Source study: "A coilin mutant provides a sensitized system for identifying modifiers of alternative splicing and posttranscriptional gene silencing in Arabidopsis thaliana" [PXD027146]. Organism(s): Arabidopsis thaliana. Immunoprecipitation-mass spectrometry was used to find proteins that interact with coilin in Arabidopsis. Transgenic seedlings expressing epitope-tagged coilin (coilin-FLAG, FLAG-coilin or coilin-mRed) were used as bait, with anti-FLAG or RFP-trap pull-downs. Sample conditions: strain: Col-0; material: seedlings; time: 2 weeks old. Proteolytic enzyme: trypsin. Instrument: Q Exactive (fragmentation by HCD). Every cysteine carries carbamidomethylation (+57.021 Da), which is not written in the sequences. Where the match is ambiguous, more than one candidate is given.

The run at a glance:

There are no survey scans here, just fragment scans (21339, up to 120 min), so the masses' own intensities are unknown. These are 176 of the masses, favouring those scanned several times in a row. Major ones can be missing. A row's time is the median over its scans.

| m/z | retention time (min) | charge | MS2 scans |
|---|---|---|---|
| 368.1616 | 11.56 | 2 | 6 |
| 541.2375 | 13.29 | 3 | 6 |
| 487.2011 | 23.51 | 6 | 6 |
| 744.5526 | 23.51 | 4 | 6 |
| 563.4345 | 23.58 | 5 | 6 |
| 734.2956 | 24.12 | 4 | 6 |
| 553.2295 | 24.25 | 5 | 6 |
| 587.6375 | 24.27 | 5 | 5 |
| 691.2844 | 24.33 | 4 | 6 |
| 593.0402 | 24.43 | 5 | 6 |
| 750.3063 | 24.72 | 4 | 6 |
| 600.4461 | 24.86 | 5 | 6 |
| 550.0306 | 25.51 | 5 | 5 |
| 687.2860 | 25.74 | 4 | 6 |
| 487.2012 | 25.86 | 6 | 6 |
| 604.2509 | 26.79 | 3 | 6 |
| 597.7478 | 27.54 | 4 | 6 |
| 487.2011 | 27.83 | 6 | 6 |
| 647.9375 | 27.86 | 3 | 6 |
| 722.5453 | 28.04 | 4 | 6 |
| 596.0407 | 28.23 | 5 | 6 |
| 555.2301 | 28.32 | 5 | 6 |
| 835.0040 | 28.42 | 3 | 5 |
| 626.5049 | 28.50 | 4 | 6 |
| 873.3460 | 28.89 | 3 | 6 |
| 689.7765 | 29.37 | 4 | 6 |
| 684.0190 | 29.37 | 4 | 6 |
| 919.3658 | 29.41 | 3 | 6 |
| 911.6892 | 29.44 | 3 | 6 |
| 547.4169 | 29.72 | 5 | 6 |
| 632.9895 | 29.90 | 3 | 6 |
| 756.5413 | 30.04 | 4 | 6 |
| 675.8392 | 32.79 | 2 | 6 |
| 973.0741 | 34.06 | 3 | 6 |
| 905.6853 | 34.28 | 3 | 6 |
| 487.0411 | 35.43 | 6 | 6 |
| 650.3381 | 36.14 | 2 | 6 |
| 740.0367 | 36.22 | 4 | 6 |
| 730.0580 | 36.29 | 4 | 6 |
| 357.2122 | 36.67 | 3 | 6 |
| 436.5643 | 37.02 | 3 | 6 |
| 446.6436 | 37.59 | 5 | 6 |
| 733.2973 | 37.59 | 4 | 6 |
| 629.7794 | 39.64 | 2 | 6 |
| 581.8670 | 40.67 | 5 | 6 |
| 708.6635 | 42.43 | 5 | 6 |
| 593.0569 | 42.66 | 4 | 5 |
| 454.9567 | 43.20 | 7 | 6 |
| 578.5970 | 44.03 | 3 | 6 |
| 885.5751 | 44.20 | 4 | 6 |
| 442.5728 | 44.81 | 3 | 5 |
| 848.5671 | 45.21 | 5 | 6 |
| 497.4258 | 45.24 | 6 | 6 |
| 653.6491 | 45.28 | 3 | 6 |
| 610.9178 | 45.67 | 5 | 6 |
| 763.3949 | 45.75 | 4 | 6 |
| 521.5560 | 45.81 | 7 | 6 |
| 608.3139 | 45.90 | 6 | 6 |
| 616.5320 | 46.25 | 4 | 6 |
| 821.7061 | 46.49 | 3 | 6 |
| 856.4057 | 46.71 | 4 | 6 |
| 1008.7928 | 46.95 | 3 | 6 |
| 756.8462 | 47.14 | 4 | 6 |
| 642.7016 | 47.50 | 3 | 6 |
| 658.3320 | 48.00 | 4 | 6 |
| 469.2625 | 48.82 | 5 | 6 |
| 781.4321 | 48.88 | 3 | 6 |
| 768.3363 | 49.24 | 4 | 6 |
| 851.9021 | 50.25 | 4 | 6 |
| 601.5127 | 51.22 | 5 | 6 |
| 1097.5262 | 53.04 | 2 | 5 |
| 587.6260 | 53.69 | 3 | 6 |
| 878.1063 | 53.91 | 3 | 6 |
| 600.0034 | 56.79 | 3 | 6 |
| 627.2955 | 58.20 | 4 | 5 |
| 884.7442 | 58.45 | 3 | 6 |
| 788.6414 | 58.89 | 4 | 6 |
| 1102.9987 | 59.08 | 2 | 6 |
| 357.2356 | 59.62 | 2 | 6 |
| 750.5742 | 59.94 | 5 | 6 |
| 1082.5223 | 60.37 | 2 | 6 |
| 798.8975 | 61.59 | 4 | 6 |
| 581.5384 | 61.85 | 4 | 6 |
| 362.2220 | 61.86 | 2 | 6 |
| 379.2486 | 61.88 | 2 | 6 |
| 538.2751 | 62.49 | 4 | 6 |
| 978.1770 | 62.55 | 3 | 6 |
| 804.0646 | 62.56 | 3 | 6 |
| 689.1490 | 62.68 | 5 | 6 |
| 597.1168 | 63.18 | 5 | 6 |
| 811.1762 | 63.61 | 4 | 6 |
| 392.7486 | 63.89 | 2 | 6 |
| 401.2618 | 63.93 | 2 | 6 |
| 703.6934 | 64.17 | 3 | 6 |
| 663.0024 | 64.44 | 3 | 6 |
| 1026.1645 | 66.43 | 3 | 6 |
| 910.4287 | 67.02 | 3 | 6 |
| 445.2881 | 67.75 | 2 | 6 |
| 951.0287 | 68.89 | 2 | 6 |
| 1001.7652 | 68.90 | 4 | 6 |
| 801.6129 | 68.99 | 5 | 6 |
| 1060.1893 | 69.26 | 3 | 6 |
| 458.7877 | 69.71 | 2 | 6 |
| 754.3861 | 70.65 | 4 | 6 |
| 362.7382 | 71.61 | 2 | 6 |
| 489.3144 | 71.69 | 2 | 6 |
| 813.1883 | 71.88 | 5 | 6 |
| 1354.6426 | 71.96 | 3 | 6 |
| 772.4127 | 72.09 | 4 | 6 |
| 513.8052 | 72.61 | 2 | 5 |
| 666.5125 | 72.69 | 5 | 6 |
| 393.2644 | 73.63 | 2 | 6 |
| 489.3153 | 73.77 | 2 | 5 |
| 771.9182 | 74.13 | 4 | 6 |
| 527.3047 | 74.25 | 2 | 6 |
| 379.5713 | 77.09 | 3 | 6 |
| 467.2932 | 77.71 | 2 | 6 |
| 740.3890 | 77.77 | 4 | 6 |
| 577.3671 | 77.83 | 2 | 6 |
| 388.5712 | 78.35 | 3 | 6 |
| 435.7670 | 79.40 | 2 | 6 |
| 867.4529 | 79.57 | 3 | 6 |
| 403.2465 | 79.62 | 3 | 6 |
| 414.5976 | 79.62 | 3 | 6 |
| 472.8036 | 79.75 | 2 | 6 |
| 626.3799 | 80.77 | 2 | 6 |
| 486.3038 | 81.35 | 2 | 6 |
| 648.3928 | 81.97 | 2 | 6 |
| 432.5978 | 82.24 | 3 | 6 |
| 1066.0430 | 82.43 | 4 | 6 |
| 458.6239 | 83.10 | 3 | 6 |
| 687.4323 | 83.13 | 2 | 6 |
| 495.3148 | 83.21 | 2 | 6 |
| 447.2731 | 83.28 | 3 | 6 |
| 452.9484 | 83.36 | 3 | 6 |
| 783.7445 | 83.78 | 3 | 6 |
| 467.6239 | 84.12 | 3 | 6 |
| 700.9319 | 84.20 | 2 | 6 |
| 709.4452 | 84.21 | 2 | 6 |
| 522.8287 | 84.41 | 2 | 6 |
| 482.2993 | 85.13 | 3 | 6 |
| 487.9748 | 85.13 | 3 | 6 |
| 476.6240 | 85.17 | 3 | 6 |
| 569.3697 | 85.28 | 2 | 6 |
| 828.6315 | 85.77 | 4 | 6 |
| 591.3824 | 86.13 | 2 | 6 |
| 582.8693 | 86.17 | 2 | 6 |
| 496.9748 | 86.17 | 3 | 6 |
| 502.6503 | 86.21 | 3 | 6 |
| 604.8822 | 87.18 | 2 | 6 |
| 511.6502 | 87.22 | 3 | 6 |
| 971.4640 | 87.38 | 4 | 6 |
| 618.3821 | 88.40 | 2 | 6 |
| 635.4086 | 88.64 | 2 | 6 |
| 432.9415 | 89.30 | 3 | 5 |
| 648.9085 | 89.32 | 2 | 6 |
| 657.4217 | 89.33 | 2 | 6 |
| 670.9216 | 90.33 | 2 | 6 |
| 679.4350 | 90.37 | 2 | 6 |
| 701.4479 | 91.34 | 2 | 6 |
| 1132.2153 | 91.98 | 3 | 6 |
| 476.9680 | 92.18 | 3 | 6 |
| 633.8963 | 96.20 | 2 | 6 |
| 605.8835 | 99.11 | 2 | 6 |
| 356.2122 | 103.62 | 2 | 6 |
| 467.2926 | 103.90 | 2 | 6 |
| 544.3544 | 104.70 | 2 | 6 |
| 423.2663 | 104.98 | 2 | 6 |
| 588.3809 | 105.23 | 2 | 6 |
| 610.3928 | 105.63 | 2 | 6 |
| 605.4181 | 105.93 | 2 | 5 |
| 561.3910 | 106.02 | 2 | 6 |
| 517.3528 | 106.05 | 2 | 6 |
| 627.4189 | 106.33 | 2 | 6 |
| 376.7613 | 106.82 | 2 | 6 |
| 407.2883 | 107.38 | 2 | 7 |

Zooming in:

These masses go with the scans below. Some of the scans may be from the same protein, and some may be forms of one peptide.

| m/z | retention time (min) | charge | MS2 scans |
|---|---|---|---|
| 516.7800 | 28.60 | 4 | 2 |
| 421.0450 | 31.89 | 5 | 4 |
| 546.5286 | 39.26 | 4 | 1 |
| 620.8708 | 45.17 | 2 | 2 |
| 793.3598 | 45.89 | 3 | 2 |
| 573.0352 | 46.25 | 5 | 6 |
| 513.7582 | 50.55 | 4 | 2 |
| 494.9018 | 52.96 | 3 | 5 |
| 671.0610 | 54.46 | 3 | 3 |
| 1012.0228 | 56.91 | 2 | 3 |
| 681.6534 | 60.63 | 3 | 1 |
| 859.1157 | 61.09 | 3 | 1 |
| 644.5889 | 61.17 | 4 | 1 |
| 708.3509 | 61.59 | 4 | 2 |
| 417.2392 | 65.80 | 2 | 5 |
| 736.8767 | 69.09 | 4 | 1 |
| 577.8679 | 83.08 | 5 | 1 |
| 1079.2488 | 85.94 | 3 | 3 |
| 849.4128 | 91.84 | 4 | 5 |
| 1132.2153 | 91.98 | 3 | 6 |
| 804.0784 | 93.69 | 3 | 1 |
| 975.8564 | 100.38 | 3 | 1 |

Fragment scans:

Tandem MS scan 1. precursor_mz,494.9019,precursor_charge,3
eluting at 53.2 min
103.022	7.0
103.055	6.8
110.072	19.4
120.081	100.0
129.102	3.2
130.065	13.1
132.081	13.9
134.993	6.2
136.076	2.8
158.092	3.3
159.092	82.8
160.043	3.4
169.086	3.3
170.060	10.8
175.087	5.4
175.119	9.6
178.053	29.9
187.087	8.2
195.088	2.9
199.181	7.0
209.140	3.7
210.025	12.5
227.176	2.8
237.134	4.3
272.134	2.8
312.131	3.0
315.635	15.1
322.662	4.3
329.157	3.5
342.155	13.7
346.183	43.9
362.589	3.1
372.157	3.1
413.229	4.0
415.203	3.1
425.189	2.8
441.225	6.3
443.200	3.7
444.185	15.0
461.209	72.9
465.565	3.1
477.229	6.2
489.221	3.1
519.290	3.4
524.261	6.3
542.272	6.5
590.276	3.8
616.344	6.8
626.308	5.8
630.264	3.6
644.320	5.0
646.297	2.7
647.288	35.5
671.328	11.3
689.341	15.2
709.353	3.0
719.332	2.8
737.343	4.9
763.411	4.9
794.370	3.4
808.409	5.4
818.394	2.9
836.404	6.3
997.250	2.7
Peptide call: no confident match

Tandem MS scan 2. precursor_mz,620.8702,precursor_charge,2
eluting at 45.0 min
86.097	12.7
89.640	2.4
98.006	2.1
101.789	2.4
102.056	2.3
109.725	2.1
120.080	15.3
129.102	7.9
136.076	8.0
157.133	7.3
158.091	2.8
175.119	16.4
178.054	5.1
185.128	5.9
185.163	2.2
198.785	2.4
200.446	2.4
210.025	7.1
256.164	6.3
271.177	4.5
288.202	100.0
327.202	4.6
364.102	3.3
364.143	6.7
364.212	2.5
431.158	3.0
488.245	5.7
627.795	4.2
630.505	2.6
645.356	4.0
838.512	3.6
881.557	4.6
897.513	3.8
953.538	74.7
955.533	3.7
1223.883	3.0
Peptide call: ALAALRLEDLR
Match confidence: almost certain, 99%
Source protein: Ribulose bisphosphate carboxylase large chain (rbcL, O03042)
Annotation:
immonium L/I: 86.097
immonium E: 102.056
a2+: 157.133
y1-NH3+: 158.091
y1+: 175.119
b2+: 185.128
b3+: 256.164
y2-NH3+: 271.177
y2+: 288.202
b4+: 327.202
y5+: 645.356
b8+: 838.512
y7-NH3+: 897.513
b9+: 953.538

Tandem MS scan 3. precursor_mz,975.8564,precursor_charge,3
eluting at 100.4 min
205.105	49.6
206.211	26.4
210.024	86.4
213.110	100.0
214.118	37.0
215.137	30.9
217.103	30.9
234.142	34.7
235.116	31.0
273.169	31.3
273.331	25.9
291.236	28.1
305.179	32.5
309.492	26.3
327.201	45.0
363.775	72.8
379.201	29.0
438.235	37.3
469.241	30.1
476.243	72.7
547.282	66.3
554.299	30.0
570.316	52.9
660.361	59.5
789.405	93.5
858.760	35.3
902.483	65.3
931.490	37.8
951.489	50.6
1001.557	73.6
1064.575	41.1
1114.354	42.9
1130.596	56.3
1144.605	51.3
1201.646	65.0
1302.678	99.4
Peptide call: VGATAAVYTASILEYLTAEVLELAGNASK
Match confidence: highly likely, 90%
Source protein: Histone H2A variant 1 (H2AV, O23628) (or a close relative)
Annotation:
internal LT: 215.137
y2+: 234.142
y3+: 305.179
y5+: 476.243
y6+: 547.282
b7+: 570.316
y7+: 660.361
y8+: 789.405
y9+: 902.483
y10+: 1001.557
y11+: 1130.596
y12+: 1201.646
y13+: 1302.678

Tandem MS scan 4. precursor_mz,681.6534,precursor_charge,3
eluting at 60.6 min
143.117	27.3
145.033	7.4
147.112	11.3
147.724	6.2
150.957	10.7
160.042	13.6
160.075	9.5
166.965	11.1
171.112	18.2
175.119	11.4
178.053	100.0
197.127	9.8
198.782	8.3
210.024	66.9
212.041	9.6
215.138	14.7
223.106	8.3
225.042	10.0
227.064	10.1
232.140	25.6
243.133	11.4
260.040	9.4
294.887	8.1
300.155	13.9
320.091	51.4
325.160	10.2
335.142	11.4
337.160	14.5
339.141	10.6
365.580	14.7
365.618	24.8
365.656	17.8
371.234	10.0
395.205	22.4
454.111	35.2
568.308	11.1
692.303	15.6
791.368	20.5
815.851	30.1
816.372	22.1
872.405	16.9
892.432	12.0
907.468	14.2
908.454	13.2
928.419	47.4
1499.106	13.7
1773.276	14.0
Peptide call: AVELAGCDWIHVDVMDGR
Match confidence: almost certain, 99%
Source protein: Ribulose-5-phosphate-3-epimerase, chloroplastic (RPE, Q9SAU2)
Annotation:
a2+: 143.117
b2+: 171.112
y1+: 175.119
y2+: 232.140
b3+: 300.155
y6+: 692.303
y7+: 791.368
y14++: 815.851
b8+: 816.372
y15++: 872.405
y8+: 928.419

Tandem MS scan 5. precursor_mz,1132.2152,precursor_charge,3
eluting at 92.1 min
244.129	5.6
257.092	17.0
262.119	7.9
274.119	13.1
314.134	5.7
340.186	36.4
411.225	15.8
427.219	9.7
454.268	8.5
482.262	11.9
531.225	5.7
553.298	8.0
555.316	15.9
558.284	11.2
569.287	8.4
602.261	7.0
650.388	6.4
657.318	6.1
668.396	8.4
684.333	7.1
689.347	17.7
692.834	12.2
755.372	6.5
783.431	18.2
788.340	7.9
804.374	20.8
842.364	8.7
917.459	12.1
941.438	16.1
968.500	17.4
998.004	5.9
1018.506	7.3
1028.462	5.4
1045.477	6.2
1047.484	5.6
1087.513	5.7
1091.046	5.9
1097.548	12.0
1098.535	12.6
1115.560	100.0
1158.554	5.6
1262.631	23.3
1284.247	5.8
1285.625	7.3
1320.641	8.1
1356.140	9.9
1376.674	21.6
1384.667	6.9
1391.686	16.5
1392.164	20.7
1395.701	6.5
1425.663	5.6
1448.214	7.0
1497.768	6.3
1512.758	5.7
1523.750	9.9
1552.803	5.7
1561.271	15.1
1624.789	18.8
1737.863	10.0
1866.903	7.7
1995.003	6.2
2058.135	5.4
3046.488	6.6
Peptide call: WSPELAAACEVWKEITFNFPTIDKLDGQE
Match confidence: almost certain, 99%
Source protein: Ribulose bisphosphate carboxylase large chain (rbcL, O03042)
Annotation:
internal DK: 244.129
internal FN: 262.119
b2+: 274.119
internal SPE: 314.134
internal PEL: 340.186
internal PELA: 411.225
internal SPEL: 427.219
internal PELAA: 482.262
internal PELAAA: 553.298
internal PTIDK: 555.316
y10++: 558.284
internal PTIDKL: 668.396
b6+: 684.333
y6+: 689.347
b7+: 755.372
y7+: 804.374
y8+: 917.459
y17++: 998.004
y9+: 1018.506
y18++: 1091.046
y10-H2O+: 1097.548
y10-NH3+: 1098.535
y10+: 1115.560
y11+: 1262.631
y22++: 1320.641
y23++: 1356.140
y12+: 1376.674
y24++: 1391.686
y25++: 1448.214
y26++: 1512.758
y13+: 1523.750
y27++: 1561.271
y14+: 1624.789
y15+: 1737.863
y16+: 1866.903
y17+: 1995.003

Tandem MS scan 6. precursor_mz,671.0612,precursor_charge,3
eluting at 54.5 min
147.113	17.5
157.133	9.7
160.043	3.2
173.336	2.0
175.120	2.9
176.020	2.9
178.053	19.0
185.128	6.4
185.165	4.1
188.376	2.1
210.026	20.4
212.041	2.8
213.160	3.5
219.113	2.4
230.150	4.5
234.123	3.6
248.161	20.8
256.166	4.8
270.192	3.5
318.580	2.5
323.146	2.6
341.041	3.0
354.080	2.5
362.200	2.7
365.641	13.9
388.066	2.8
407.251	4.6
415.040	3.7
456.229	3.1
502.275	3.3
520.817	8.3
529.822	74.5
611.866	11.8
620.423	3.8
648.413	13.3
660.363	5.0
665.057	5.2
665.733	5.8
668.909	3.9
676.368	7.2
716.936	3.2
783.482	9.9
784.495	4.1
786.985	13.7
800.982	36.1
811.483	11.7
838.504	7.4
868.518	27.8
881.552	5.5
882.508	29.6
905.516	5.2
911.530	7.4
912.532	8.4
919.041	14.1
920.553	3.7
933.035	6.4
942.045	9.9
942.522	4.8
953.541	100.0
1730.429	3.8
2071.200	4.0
Compared with scan 2, this peptide measures about 770.44 Da heavier. The peaks in common include scan 2's b2+, b3+ and b9+.
Peptide call: ALAALRLEDLRIPPAYTK
Match confidence: almost certain, 99%
Source protein: Ribulose bisphosphate carboxylase large chain (rbcL, O03042)
Annotation:
y1+: 147.113
a2+: 157.133
b2+: 185.128
y2-H2O+: 230.150
y2+: 248.161
b3+: 256.166
internal LR: 270.192
y9-H2O++: 520.817
y9++: 529.822
b11++: 611.866
precursor-H2O+++: 665.057
y6+: 676.368
b13++: 716.936
b15++: 800.982
b16++: 882.508
y16-NH3++: 905.516
b17++: 933.035
b9+: 953.541

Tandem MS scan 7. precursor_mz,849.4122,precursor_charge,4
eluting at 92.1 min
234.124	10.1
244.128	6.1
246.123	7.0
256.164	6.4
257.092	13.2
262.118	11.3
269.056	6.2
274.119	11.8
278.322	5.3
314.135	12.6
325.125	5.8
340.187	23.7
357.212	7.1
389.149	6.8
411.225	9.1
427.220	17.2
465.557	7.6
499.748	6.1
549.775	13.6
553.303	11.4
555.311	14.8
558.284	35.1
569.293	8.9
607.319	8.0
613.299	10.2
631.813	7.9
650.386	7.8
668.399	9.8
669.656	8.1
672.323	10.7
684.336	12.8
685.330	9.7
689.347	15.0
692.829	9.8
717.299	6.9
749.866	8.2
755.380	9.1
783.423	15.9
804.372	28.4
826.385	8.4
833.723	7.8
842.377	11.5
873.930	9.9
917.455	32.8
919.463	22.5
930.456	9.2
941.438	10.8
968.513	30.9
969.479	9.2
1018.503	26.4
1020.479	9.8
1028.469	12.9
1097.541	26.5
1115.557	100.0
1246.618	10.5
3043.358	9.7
Same neutral mass as scan 5, in a different charge state and at about the same time. The peaks in common include scan 5's b6+, b7+, y6+, y7+, y8+, y9+, y10+ and y10++.
Peptide call: WSPELAAACEVWKEITFNFPTIDKLDGQE
Match confidence: highly likely, 90%
Source protein: Ribulose bisphosphate carboxylase large chain (rbcL, O03042)
Annotation:
internal FN-CO: 234.124
internal DK: 244.128
a2+: 246.123
internal LAA: 256.164
internal FN: 262.118
b2+: 274.119
internal SPE: 314.135
internal PEL: 340.187
internal IDK: 357.212
internal CEV: 389.149
internal PELA: 411.225
internal SPEL: 427.220
y10-NH3++: 549.775
internal PELAAA: 553.303
internal PTIDK: 555.311
y10++: 558.284
b5+: 613.299
y11++: 631.813
internal PTIDKL: 668.399
y6-NH3+: 672.323
b6+: 684.336
y6+: 689.347
b7+: 755.380
y7+: 804.372
y8+: 917.455
y9+: 1018.503
y10-H2O+: 1097.541
y10+: 1115.557

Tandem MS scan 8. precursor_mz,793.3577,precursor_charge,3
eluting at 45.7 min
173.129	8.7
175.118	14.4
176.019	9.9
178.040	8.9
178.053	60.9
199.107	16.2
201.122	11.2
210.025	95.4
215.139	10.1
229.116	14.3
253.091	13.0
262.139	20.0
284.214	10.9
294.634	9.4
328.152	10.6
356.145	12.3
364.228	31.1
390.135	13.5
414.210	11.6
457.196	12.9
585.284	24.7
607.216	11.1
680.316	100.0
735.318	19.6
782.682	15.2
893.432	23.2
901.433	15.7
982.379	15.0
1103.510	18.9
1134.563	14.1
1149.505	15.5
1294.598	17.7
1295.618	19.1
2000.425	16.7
Peptide call: TPEEFSQGHACGAINVPYMNR
Match confidence: highly likely, 90%
Source protein: Thiosulfate sulfurtransferase 16, chloroplastic (STR16, Q39129)
Annotation:
y1+: 175.118
b2+: 199.107
b3+: 328.152
internal PEE: 356.145
b4+: 457.196
y5+: 680.316
y7+: 893.432
y10+: 1134.563
y11+: 1294.598

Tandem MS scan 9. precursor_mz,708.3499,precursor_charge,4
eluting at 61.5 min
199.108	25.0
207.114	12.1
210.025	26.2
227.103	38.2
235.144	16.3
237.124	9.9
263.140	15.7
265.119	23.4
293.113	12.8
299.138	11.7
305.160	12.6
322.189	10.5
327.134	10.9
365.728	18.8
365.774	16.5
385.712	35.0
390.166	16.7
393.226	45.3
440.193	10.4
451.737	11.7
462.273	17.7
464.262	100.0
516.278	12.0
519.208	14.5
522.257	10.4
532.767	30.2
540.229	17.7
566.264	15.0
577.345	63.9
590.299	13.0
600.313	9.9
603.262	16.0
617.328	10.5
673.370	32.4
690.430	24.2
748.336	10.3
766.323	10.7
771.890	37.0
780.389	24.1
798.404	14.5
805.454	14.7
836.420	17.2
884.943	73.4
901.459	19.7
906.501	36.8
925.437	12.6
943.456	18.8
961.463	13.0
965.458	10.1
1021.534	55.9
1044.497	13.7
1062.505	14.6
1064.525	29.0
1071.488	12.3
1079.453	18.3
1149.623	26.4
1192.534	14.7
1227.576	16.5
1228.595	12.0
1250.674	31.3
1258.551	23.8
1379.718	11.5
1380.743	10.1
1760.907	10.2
Peptide call: EYKLTYYTPEYETKDTDILAAFR
Match confidence: almost certain, 99%
Source protein: Ribulose bisphosphate carboxylase large chain (rbcL, O03042)
Annotation:
internal TP: 199.108
internal PE: 227.103
a2+: 265.119
b2+: 293.113
internal YY-CO: 299.138
y2-NH3+: 305.160
y2+: 322.189
internal YY: 327.134
internal PEY: 390.166
y3+: 393.226
y4+: 464.262
b4-H2O+: 516.278
internal PEYE: 519.208
internal YETK: 522.257
y5+: 577.345
y15+++: 590.299
b5-H2O+: 617.328
y6+: 690.430
y13++: 771.890
b6-H2O+: 780.389
b6+: 798.404
y7+: 805.454
y14++: 836.420
y15++: 884.943
y8+: 906.501
b7-H2O+: 943.456
b7+: 961.463
y9+: 1021.534
b8-H2O+: 1044.497
b8+: 1062.505
y10+: 1149.623
y11+: 1250.674
y12+: 1379.718
Probable second peptide in the scan: SFKVPNPMYYVA, charge 2, m/z 708.35; its peaks: b4+ 462.273, b6+ 673.370, b8+ 901.459, b9+ 1064.525

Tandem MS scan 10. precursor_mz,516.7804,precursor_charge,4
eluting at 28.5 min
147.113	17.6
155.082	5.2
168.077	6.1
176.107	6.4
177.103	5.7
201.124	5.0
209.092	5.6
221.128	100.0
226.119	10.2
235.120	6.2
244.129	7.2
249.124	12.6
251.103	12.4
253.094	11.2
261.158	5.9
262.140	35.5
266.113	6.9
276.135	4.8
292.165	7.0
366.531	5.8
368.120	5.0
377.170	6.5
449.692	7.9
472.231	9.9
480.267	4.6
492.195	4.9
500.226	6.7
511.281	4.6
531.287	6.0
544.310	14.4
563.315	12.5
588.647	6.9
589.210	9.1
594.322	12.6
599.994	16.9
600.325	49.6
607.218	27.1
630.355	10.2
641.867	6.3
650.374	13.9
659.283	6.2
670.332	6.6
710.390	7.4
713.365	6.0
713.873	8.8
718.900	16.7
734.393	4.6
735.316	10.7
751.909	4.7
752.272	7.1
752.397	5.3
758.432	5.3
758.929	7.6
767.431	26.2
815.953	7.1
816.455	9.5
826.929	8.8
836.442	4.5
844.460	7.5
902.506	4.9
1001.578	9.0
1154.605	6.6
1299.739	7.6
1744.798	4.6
Peptide call: TFQGPPHGIQVERDKLNK
Match confidence: almost certain, 99%
Source protein: Ribulose bisphosphate carboxylase large chain (rbcL, O03042)
Annotation:
y1+: 147.113
internal GP: 155.082
a2+: 221.128
internal PH: 235.120
y2-NH3+: 244.129
b2+: 249.124
y2+: 261.158
internal FQ: 276.135
y14+++: 544.310
y15+++: 563.315
y11-NH3++: 641.867
y11++: 650.374
y12-NH3++: 710.390
y12++: 718.900
y13-H2O++: 758.432
y13-H2O++ isotope: 758.929
y13++: 767.431
y14++: 815.953
y14++ isotope: 816.455
y15++: 844.460
y7+: 902.506
y8+: 1001.578
y11+: 1299.739

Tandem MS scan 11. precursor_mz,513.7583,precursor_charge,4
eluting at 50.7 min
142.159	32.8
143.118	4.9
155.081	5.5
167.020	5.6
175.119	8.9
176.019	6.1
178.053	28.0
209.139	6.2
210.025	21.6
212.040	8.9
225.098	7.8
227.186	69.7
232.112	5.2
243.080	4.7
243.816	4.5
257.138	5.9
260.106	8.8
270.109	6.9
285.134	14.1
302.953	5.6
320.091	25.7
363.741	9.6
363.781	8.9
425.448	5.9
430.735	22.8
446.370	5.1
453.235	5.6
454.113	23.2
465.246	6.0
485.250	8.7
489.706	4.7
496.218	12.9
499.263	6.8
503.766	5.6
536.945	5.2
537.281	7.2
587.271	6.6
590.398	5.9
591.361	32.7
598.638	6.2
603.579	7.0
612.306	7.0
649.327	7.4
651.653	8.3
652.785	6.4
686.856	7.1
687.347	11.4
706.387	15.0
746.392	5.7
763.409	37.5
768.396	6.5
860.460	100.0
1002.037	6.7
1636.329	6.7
Peptide call: VCPSHVLDFHPGDAFVVR
Match confidence: almost certain, 99%
Source protein: Beta carbonic anhydrase 2, chloroplastic (BCA2, P42737)
Annotation:
y1+: 175.119
a2+: 232.112
b2+: 260.106
internal PGD: 270.109
y8++: 430.735
internal HVLD: 465.246
y9++: 499.263
y14+++: 536.945
y14+++ isotope: 537.281
y5+: 591.361
internal PSHVLD: 649.327
y17+++: 651.653
y12++: 686.856
y6+: 706.387
y7+: 763.409
y8+: 860.460

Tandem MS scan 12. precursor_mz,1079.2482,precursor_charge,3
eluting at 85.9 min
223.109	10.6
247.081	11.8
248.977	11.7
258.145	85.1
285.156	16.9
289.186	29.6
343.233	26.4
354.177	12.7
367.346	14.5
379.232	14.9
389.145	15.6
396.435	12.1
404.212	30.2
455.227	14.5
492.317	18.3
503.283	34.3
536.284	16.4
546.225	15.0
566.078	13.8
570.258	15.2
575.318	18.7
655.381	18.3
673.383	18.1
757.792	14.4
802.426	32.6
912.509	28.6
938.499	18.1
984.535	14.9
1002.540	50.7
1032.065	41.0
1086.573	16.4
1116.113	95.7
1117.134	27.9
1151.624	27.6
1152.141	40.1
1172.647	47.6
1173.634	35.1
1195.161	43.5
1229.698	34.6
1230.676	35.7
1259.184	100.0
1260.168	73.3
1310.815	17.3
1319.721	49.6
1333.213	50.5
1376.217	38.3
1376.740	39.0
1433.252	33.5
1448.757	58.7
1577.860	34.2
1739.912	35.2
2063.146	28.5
Peptide call: SIGINSFGASAPAPLLYKEFGITVEAVVDAAK
Match confidence: almost certain, 99%
Source protein: Transketolase-1, chloroplastic (TKL-1, Q8RWV0)
Annotation:
b3+: 258.145
internal GIN: 285.156
y3+: 289.186
internal PAPL: 379.232
y4+: 404.212
internal PAPLL: 492.317
y5+: 503.283
y7-H2O+: 655.381
y7+: 673.383
y8+: 802.426
y10-H2O+: 984.535
y10+: 1002.540
y19++: 1032.065
y21++: 1116.113
y22++: 1151.624
y12+: 1172.647
y23++: 1195.161
y24++: 1230.676
y25++: 1259.184
y13+: 1319.721
y27++: 1376.217
y28++: 1433.252
y14+: 1448.757
y16+: 1739.912
y19+: 2063.146

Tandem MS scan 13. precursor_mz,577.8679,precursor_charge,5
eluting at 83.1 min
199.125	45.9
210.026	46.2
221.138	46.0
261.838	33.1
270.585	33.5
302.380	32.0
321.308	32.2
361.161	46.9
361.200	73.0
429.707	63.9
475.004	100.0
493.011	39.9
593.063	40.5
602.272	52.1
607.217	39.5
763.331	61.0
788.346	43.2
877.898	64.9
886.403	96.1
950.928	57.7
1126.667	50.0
Peptide call: unidentified

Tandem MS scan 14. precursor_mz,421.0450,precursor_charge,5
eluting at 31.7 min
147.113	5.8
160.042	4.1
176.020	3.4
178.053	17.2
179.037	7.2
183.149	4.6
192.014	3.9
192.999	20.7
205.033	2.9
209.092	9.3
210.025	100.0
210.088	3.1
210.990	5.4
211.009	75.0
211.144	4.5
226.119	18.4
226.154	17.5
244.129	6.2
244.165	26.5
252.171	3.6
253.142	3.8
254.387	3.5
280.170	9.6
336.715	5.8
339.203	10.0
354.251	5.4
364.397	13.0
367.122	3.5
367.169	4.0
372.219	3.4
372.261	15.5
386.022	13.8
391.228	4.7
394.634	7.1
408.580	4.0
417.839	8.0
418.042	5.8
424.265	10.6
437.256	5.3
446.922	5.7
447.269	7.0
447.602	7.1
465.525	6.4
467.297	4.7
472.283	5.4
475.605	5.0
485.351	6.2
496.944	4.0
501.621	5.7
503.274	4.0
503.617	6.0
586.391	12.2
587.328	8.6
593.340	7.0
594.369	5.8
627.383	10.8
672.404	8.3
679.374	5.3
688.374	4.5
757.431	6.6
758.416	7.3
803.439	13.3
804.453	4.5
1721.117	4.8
Peptide call: DKLNKYGRPLLGCTIKPK
Match confidence: almost certain, 99%
Source protein: Ribulose bisphosphate carboxylase large chain (rbcL, O03042)
Annotation:
y1+: 147.113
b2-H2O+: 226.119
y2-H2O+: 226.154
b2+: 244.129
y2+: 244.165
b3-H2O+: 339.203
y3-H2O+: 354.251
y3+: 372.261
internal GRPL: 424.265
y12+++: 447.269
y12+++ isotope: 447.602
y13+++: 501.621
y5+: 586.391
b10++: 593.340
y7+: 803.439

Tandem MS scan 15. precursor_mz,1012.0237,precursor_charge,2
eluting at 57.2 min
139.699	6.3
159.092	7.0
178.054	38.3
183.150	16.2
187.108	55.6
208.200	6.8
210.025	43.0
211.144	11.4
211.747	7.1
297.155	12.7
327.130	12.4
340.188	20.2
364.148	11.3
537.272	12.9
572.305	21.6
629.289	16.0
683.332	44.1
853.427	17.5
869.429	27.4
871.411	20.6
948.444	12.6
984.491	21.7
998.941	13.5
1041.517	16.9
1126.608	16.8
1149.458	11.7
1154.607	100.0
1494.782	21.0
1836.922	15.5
Peptide call: KAEAGGDELLGLPLESQQPA
Match confidence: highly likely, 90%
Source protein: Small ribosomal subunit protein uS17c (RPS17, P16180)
Annotation:
internal LP-CO: 183.150
y2+: 187.108
internal LP: 211.144
y3-H2O+: 297.155
internal PLE: 340.188
b7+: 629.289
internal PLESQQ: 683.332
y8+: 869.429
b9+: 871.411
b10+: 984.491
b11+: 1041.517
a12+: 1126.608
b12+: 1154.607
b18+: 1836.922

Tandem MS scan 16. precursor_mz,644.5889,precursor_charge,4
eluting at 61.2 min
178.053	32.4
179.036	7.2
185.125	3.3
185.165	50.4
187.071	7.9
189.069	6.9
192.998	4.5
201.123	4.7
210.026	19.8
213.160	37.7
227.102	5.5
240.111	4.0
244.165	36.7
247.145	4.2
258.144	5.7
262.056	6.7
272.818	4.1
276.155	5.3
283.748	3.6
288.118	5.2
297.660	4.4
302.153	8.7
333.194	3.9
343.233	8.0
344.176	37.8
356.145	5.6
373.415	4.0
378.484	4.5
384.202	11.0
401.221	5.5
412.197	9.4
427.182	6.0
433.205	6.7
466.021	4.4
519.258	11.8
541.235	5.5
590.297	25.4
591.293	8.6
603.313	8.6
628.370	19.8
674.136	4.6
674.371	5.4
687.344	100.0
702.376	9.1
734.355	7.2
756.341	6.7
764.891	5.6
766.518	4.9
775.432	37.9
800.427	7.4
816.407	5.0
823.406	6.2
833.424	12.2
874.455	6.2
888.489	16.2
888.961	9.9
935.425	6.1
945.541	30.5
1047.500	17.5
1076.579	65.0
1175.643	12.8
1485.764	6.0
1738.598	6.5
Peptide call: KYPEEASELKSIITGELPAGWEK
Match confidence: highly likely, 90%
Source protein: Transketolase-1, chloroplastic (TKL-1, Q8RWV0)
Annotation:
y2-H2O+: 258.144
y2+: 276.155
internal EAS: 288.118
y6++: 344.176
internal PEE: 356.145
internal PAGW: 412.197
internal PEEA: 427.182
y4+: 519.258
y5+: 590.297
y6+: 687.344
y7+: 800.427
y22+++: 816.407
b9+: 1047.500

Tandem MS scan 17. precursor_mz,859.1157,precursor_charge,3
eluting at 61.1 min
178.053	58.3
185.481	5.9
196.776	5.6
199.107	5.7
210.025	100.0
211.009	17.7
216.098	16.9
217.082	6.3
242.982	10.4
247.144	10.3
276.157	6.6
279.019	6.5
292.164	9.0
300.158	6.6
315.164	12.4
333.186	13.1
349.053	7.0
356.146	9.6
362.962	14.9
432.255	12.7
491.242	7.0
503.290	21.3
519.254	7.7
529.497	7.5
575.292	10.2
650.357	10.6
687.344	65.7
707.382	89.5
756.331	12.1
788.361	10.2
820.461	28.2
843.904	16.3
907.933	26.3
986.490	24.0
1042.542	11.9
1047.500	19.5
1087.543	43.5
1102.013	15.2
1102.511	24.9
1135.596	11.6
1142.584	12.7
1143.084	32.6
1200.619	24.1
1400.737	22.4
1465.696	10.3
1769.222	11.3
Same neutral mass as scan 16, at another charge and at about the same time. Recurring here: that scan's b9+, y2+, y4+ and y6+.
Peptide call: KYPEEASELKSIITGELPAGWEK
Match confidence: highly likely, 90%
Source protein: Transketolase-1, chloroplastic (TKL-1, Q8RWV0)
Annotation:
y2+: 276.157
b2+: 292.164
internal PEE: 356.146
y4+: 519.254
y6+: 687.344
y9+: 986.490
b9+: 1047.500
y10+: 1087.543
y21++: 1142.584
y21++ isotope: 1143.084
y11+: 1200.619
y13+: 1400.737

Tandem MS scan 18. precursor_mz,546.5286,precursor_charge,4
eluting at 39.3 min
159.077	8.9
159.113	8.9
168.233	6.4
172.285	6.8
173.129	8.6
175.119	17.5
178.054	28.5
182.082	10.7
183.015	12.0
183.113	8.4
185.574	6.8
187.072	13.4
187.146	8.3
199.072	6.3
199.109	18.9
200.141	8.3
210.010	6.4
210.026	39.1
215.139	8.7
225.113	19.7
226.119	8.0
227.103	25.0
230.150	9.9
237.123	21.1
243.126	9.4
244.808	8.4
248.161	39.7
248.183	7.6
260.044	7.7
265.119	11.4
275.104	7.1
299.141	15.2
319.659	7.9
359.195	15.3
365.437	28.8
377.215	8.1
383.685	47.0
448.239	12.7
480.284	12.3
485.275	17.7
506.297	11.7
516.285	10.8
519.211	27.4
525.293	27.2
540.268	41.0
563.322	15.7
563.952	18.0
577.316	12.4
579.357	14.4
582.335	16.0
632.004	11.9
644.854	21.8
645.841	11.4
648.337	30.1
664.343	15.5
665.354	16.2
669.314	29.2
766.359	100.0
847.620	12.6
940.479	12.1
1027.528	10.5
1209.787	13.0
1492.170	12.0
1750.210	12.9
Peptide call: AGVKEYKLTYYTPEYETK
Match confidence: highly likely, 90%
Source protein: Ribulose bisphosphate carboxylase large chain (rbcL, O03042)
Annotation:
a3+: 200.141
y2-H2O+: 230.150
y2+: 248.161
y3-H2O+: 359.195
y6++: 383.685
b5+: 485.275
internal YKLT: 506.297
internal PEYE: 519.211
y4+: 540.268
b10++: 577.316
b6+: 648.337
y5+: 669.314
y6+: 766.359

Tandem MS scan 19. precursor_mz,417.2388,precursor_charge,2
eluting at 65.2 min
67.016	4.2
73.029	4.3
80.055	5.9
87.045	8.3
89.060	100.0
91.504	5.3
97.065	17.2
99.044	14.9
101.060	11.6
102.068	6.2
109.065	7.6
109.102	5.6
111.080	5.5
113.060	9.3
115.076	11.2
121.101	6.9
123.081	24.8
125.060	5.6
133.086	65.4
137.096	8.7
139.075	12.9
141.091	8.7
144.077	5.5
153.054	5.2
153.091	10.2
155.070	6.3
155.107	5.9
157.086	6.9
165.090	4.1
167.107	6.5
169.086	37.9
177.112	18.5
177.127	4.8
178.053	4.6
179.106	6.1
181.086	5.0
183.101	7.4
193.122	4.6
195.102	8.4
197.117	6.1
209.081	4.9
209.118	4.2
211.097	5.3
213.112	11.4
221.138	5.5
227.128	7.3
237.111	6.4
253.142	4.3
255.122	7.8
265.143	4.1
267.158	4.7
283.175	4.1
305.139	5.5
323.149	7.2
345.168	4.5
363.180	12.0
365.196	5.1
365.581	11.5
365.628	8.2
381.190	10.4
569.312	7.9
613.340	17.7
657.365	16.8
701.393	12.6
Peptide call: no reliable match

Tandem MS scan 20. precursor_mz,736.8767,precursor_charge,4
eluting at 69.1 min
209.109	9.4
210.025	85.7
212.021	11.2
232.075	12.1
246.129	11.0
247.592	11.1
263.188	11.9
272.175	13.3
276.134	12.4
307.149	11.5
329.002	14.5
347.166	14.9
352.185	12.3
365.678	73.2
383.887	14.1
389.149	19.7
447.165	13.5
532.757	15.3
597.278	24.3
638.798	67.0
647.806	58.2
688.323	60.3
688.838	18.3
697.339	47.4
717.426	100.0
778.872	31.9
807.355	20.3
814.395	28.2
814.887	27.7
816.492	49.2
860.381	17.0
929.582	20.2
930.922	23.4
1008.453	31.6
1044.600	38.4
Peptide call: HGVVRAEEDAETVYACIDLVSTIIQR
Match confidence: highly likely, 90%
Source protein: Similarity to ribosomal protein 30S subunit (Q9FLV3)
Annotation:
internal AC: 232.075
internal CID: 389.149
b10++: 532.757
b11++: 597.278
b12-H2O++: 638.798
b12++: 647.806
b13-H2O++: 688.323
b13-NH3++: 688.838
b13++: 697.339
y6+: 717.426
b14++: 778.872
b15++: 814.395
y7+: 816.492
y8+: 929.582
b18++: 1008.453
y9+: 1044.600

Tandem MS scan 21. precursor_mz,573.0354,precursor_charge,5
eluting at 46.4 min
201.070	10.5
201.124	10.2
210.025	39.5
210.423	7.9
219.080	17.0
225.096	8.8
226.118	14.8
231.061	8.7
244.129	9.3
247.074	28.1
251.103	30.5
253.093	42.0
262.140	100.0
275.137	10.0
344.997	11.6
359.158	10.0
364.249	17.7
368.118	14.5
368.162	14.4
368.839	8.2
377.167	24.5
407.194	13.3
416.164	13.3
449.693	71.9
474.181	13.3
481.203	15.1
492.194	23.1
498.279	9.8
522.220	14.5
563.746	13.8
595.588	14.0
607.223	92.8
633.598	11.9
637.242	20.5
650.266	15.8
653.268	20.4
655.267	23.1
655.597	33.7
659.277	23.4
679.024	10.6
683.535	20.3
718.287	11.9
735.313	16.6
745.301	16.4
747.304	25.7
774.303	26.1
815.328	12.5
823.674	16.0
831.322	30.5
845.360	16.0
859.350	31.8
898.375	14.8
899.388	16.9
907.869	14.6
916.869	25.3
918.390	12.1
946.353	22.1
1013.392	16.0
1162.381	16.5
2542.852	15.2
Peptide call: unknown

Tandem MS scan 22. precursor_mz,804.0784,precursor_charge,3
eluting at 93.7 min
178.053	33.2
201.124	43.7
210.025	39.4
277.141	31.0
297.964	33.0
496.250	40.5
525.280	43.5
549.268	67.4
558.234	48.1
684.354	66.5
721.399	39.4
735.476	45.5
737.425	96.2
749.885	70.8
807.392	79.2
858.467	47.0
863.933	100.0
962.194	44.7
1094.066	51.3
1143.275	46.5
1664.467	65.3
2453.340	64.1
Peptide call: GVDLDALLDMSTDDLVKLFSSR
Match confidence: about even, 60%
Source protein: Small ribosomal subunit protein uS19u (RPS15A, Q08112) (or a close relative), if the peptide is right
Annotation:
y4+: 496.250
b7+: 684.354
y6+: 737.425
y13++: 749.885
y14++: 807.392
y15++: 863.933

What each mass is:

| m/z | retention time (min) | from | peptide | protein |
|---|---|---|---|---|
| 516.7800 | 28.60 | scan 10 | TFQGPPHGIQVERDKLNK | rbcL |
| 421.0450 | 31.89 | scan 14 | DKLNKYGRPLLGCTIKPK | rbcL |
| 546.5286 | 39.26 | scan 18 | AGVKEYKLTYYTPEYETK | rbcL |
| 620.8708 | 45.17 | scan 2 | ALAALRLEDLR | rbcL |
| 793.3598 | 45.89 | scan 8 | TPEEFSQGHACGAINVPYMNR | STR16 |
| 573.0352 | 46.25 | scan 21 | no label | - |
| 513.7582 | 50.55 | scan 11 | VCPSHVLDFHPGDAFVVR | BCA2 |
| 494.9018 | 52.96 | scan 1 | no label | - |
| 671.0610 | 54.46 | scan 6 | ALAALRLEDLRIPPAYTK | rbcL |
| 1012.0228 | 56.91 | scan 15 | KAEAGGDELLGLPLESQQPA | RPS17 |
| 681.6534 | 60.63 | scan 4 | AVELAGCDWIHVDVMDGR | RPE |
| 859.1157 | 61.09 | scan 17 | KYPEEASELKSIITGELPAGWEK | TKL-1 |
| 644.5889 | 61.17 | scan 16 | KYPEEASELKSIITGELPAGWEK | TKL-1 |
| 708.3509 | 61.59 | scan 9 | EYKLTYYTPEYETKDTDILAAFR | rbcL |
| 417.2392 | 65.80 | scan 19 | probably an ethoxylated polymer, in a series 44.026 Da apart in neutral mass | - |
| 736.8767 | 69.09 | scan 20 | HGVVRAEEDAETVYACIDLVSTIIQR | Similarity to ribosomal protein 30S subunit (Q9FLV3) |
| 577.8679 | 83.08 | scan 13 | no label | - |
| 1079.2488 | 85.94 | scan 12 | SIGINSFGASAPAPLLYKEFGITVEAVVDAAK | TKL-1 |
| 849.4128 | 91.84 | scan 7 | WSPELAAACEVWKEITFNFPTIDKLDGQE | rbcL |
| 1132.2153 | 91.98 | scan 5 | WSPELAAACEVWKEITFNFPTIDKLDGQE | rbcL |
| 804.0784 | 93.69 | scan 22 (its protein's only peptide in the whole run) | GVDLDALLDMSTDDLVKLFSSR (uncertain) | RPS15A (or a close relative), if the peptide is right (rests on one peptide) |
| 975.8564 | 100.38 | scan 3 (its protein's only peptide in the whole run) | VGATAAVYTASILEYLTAEVLELAGNASK | H2AV (or a close relative) (rests on one peptide) |

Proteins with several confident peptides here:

- Scans 2, 5, 6, 7, 9, 10, 14 and 18: 7 peptides of Ribulose bisphosphate carboxylase large chain (rbcL, O03042). These scans cover residues 15-41, 129-177 and 451-479 of its 479 residues.
- Scans 12, 16 and 17: 2 peptides of Transketolase-1, chloroplastic (TKL-1, Q8RWV0). These scans cover residues 397-419 and 707-738 of its 741 residues.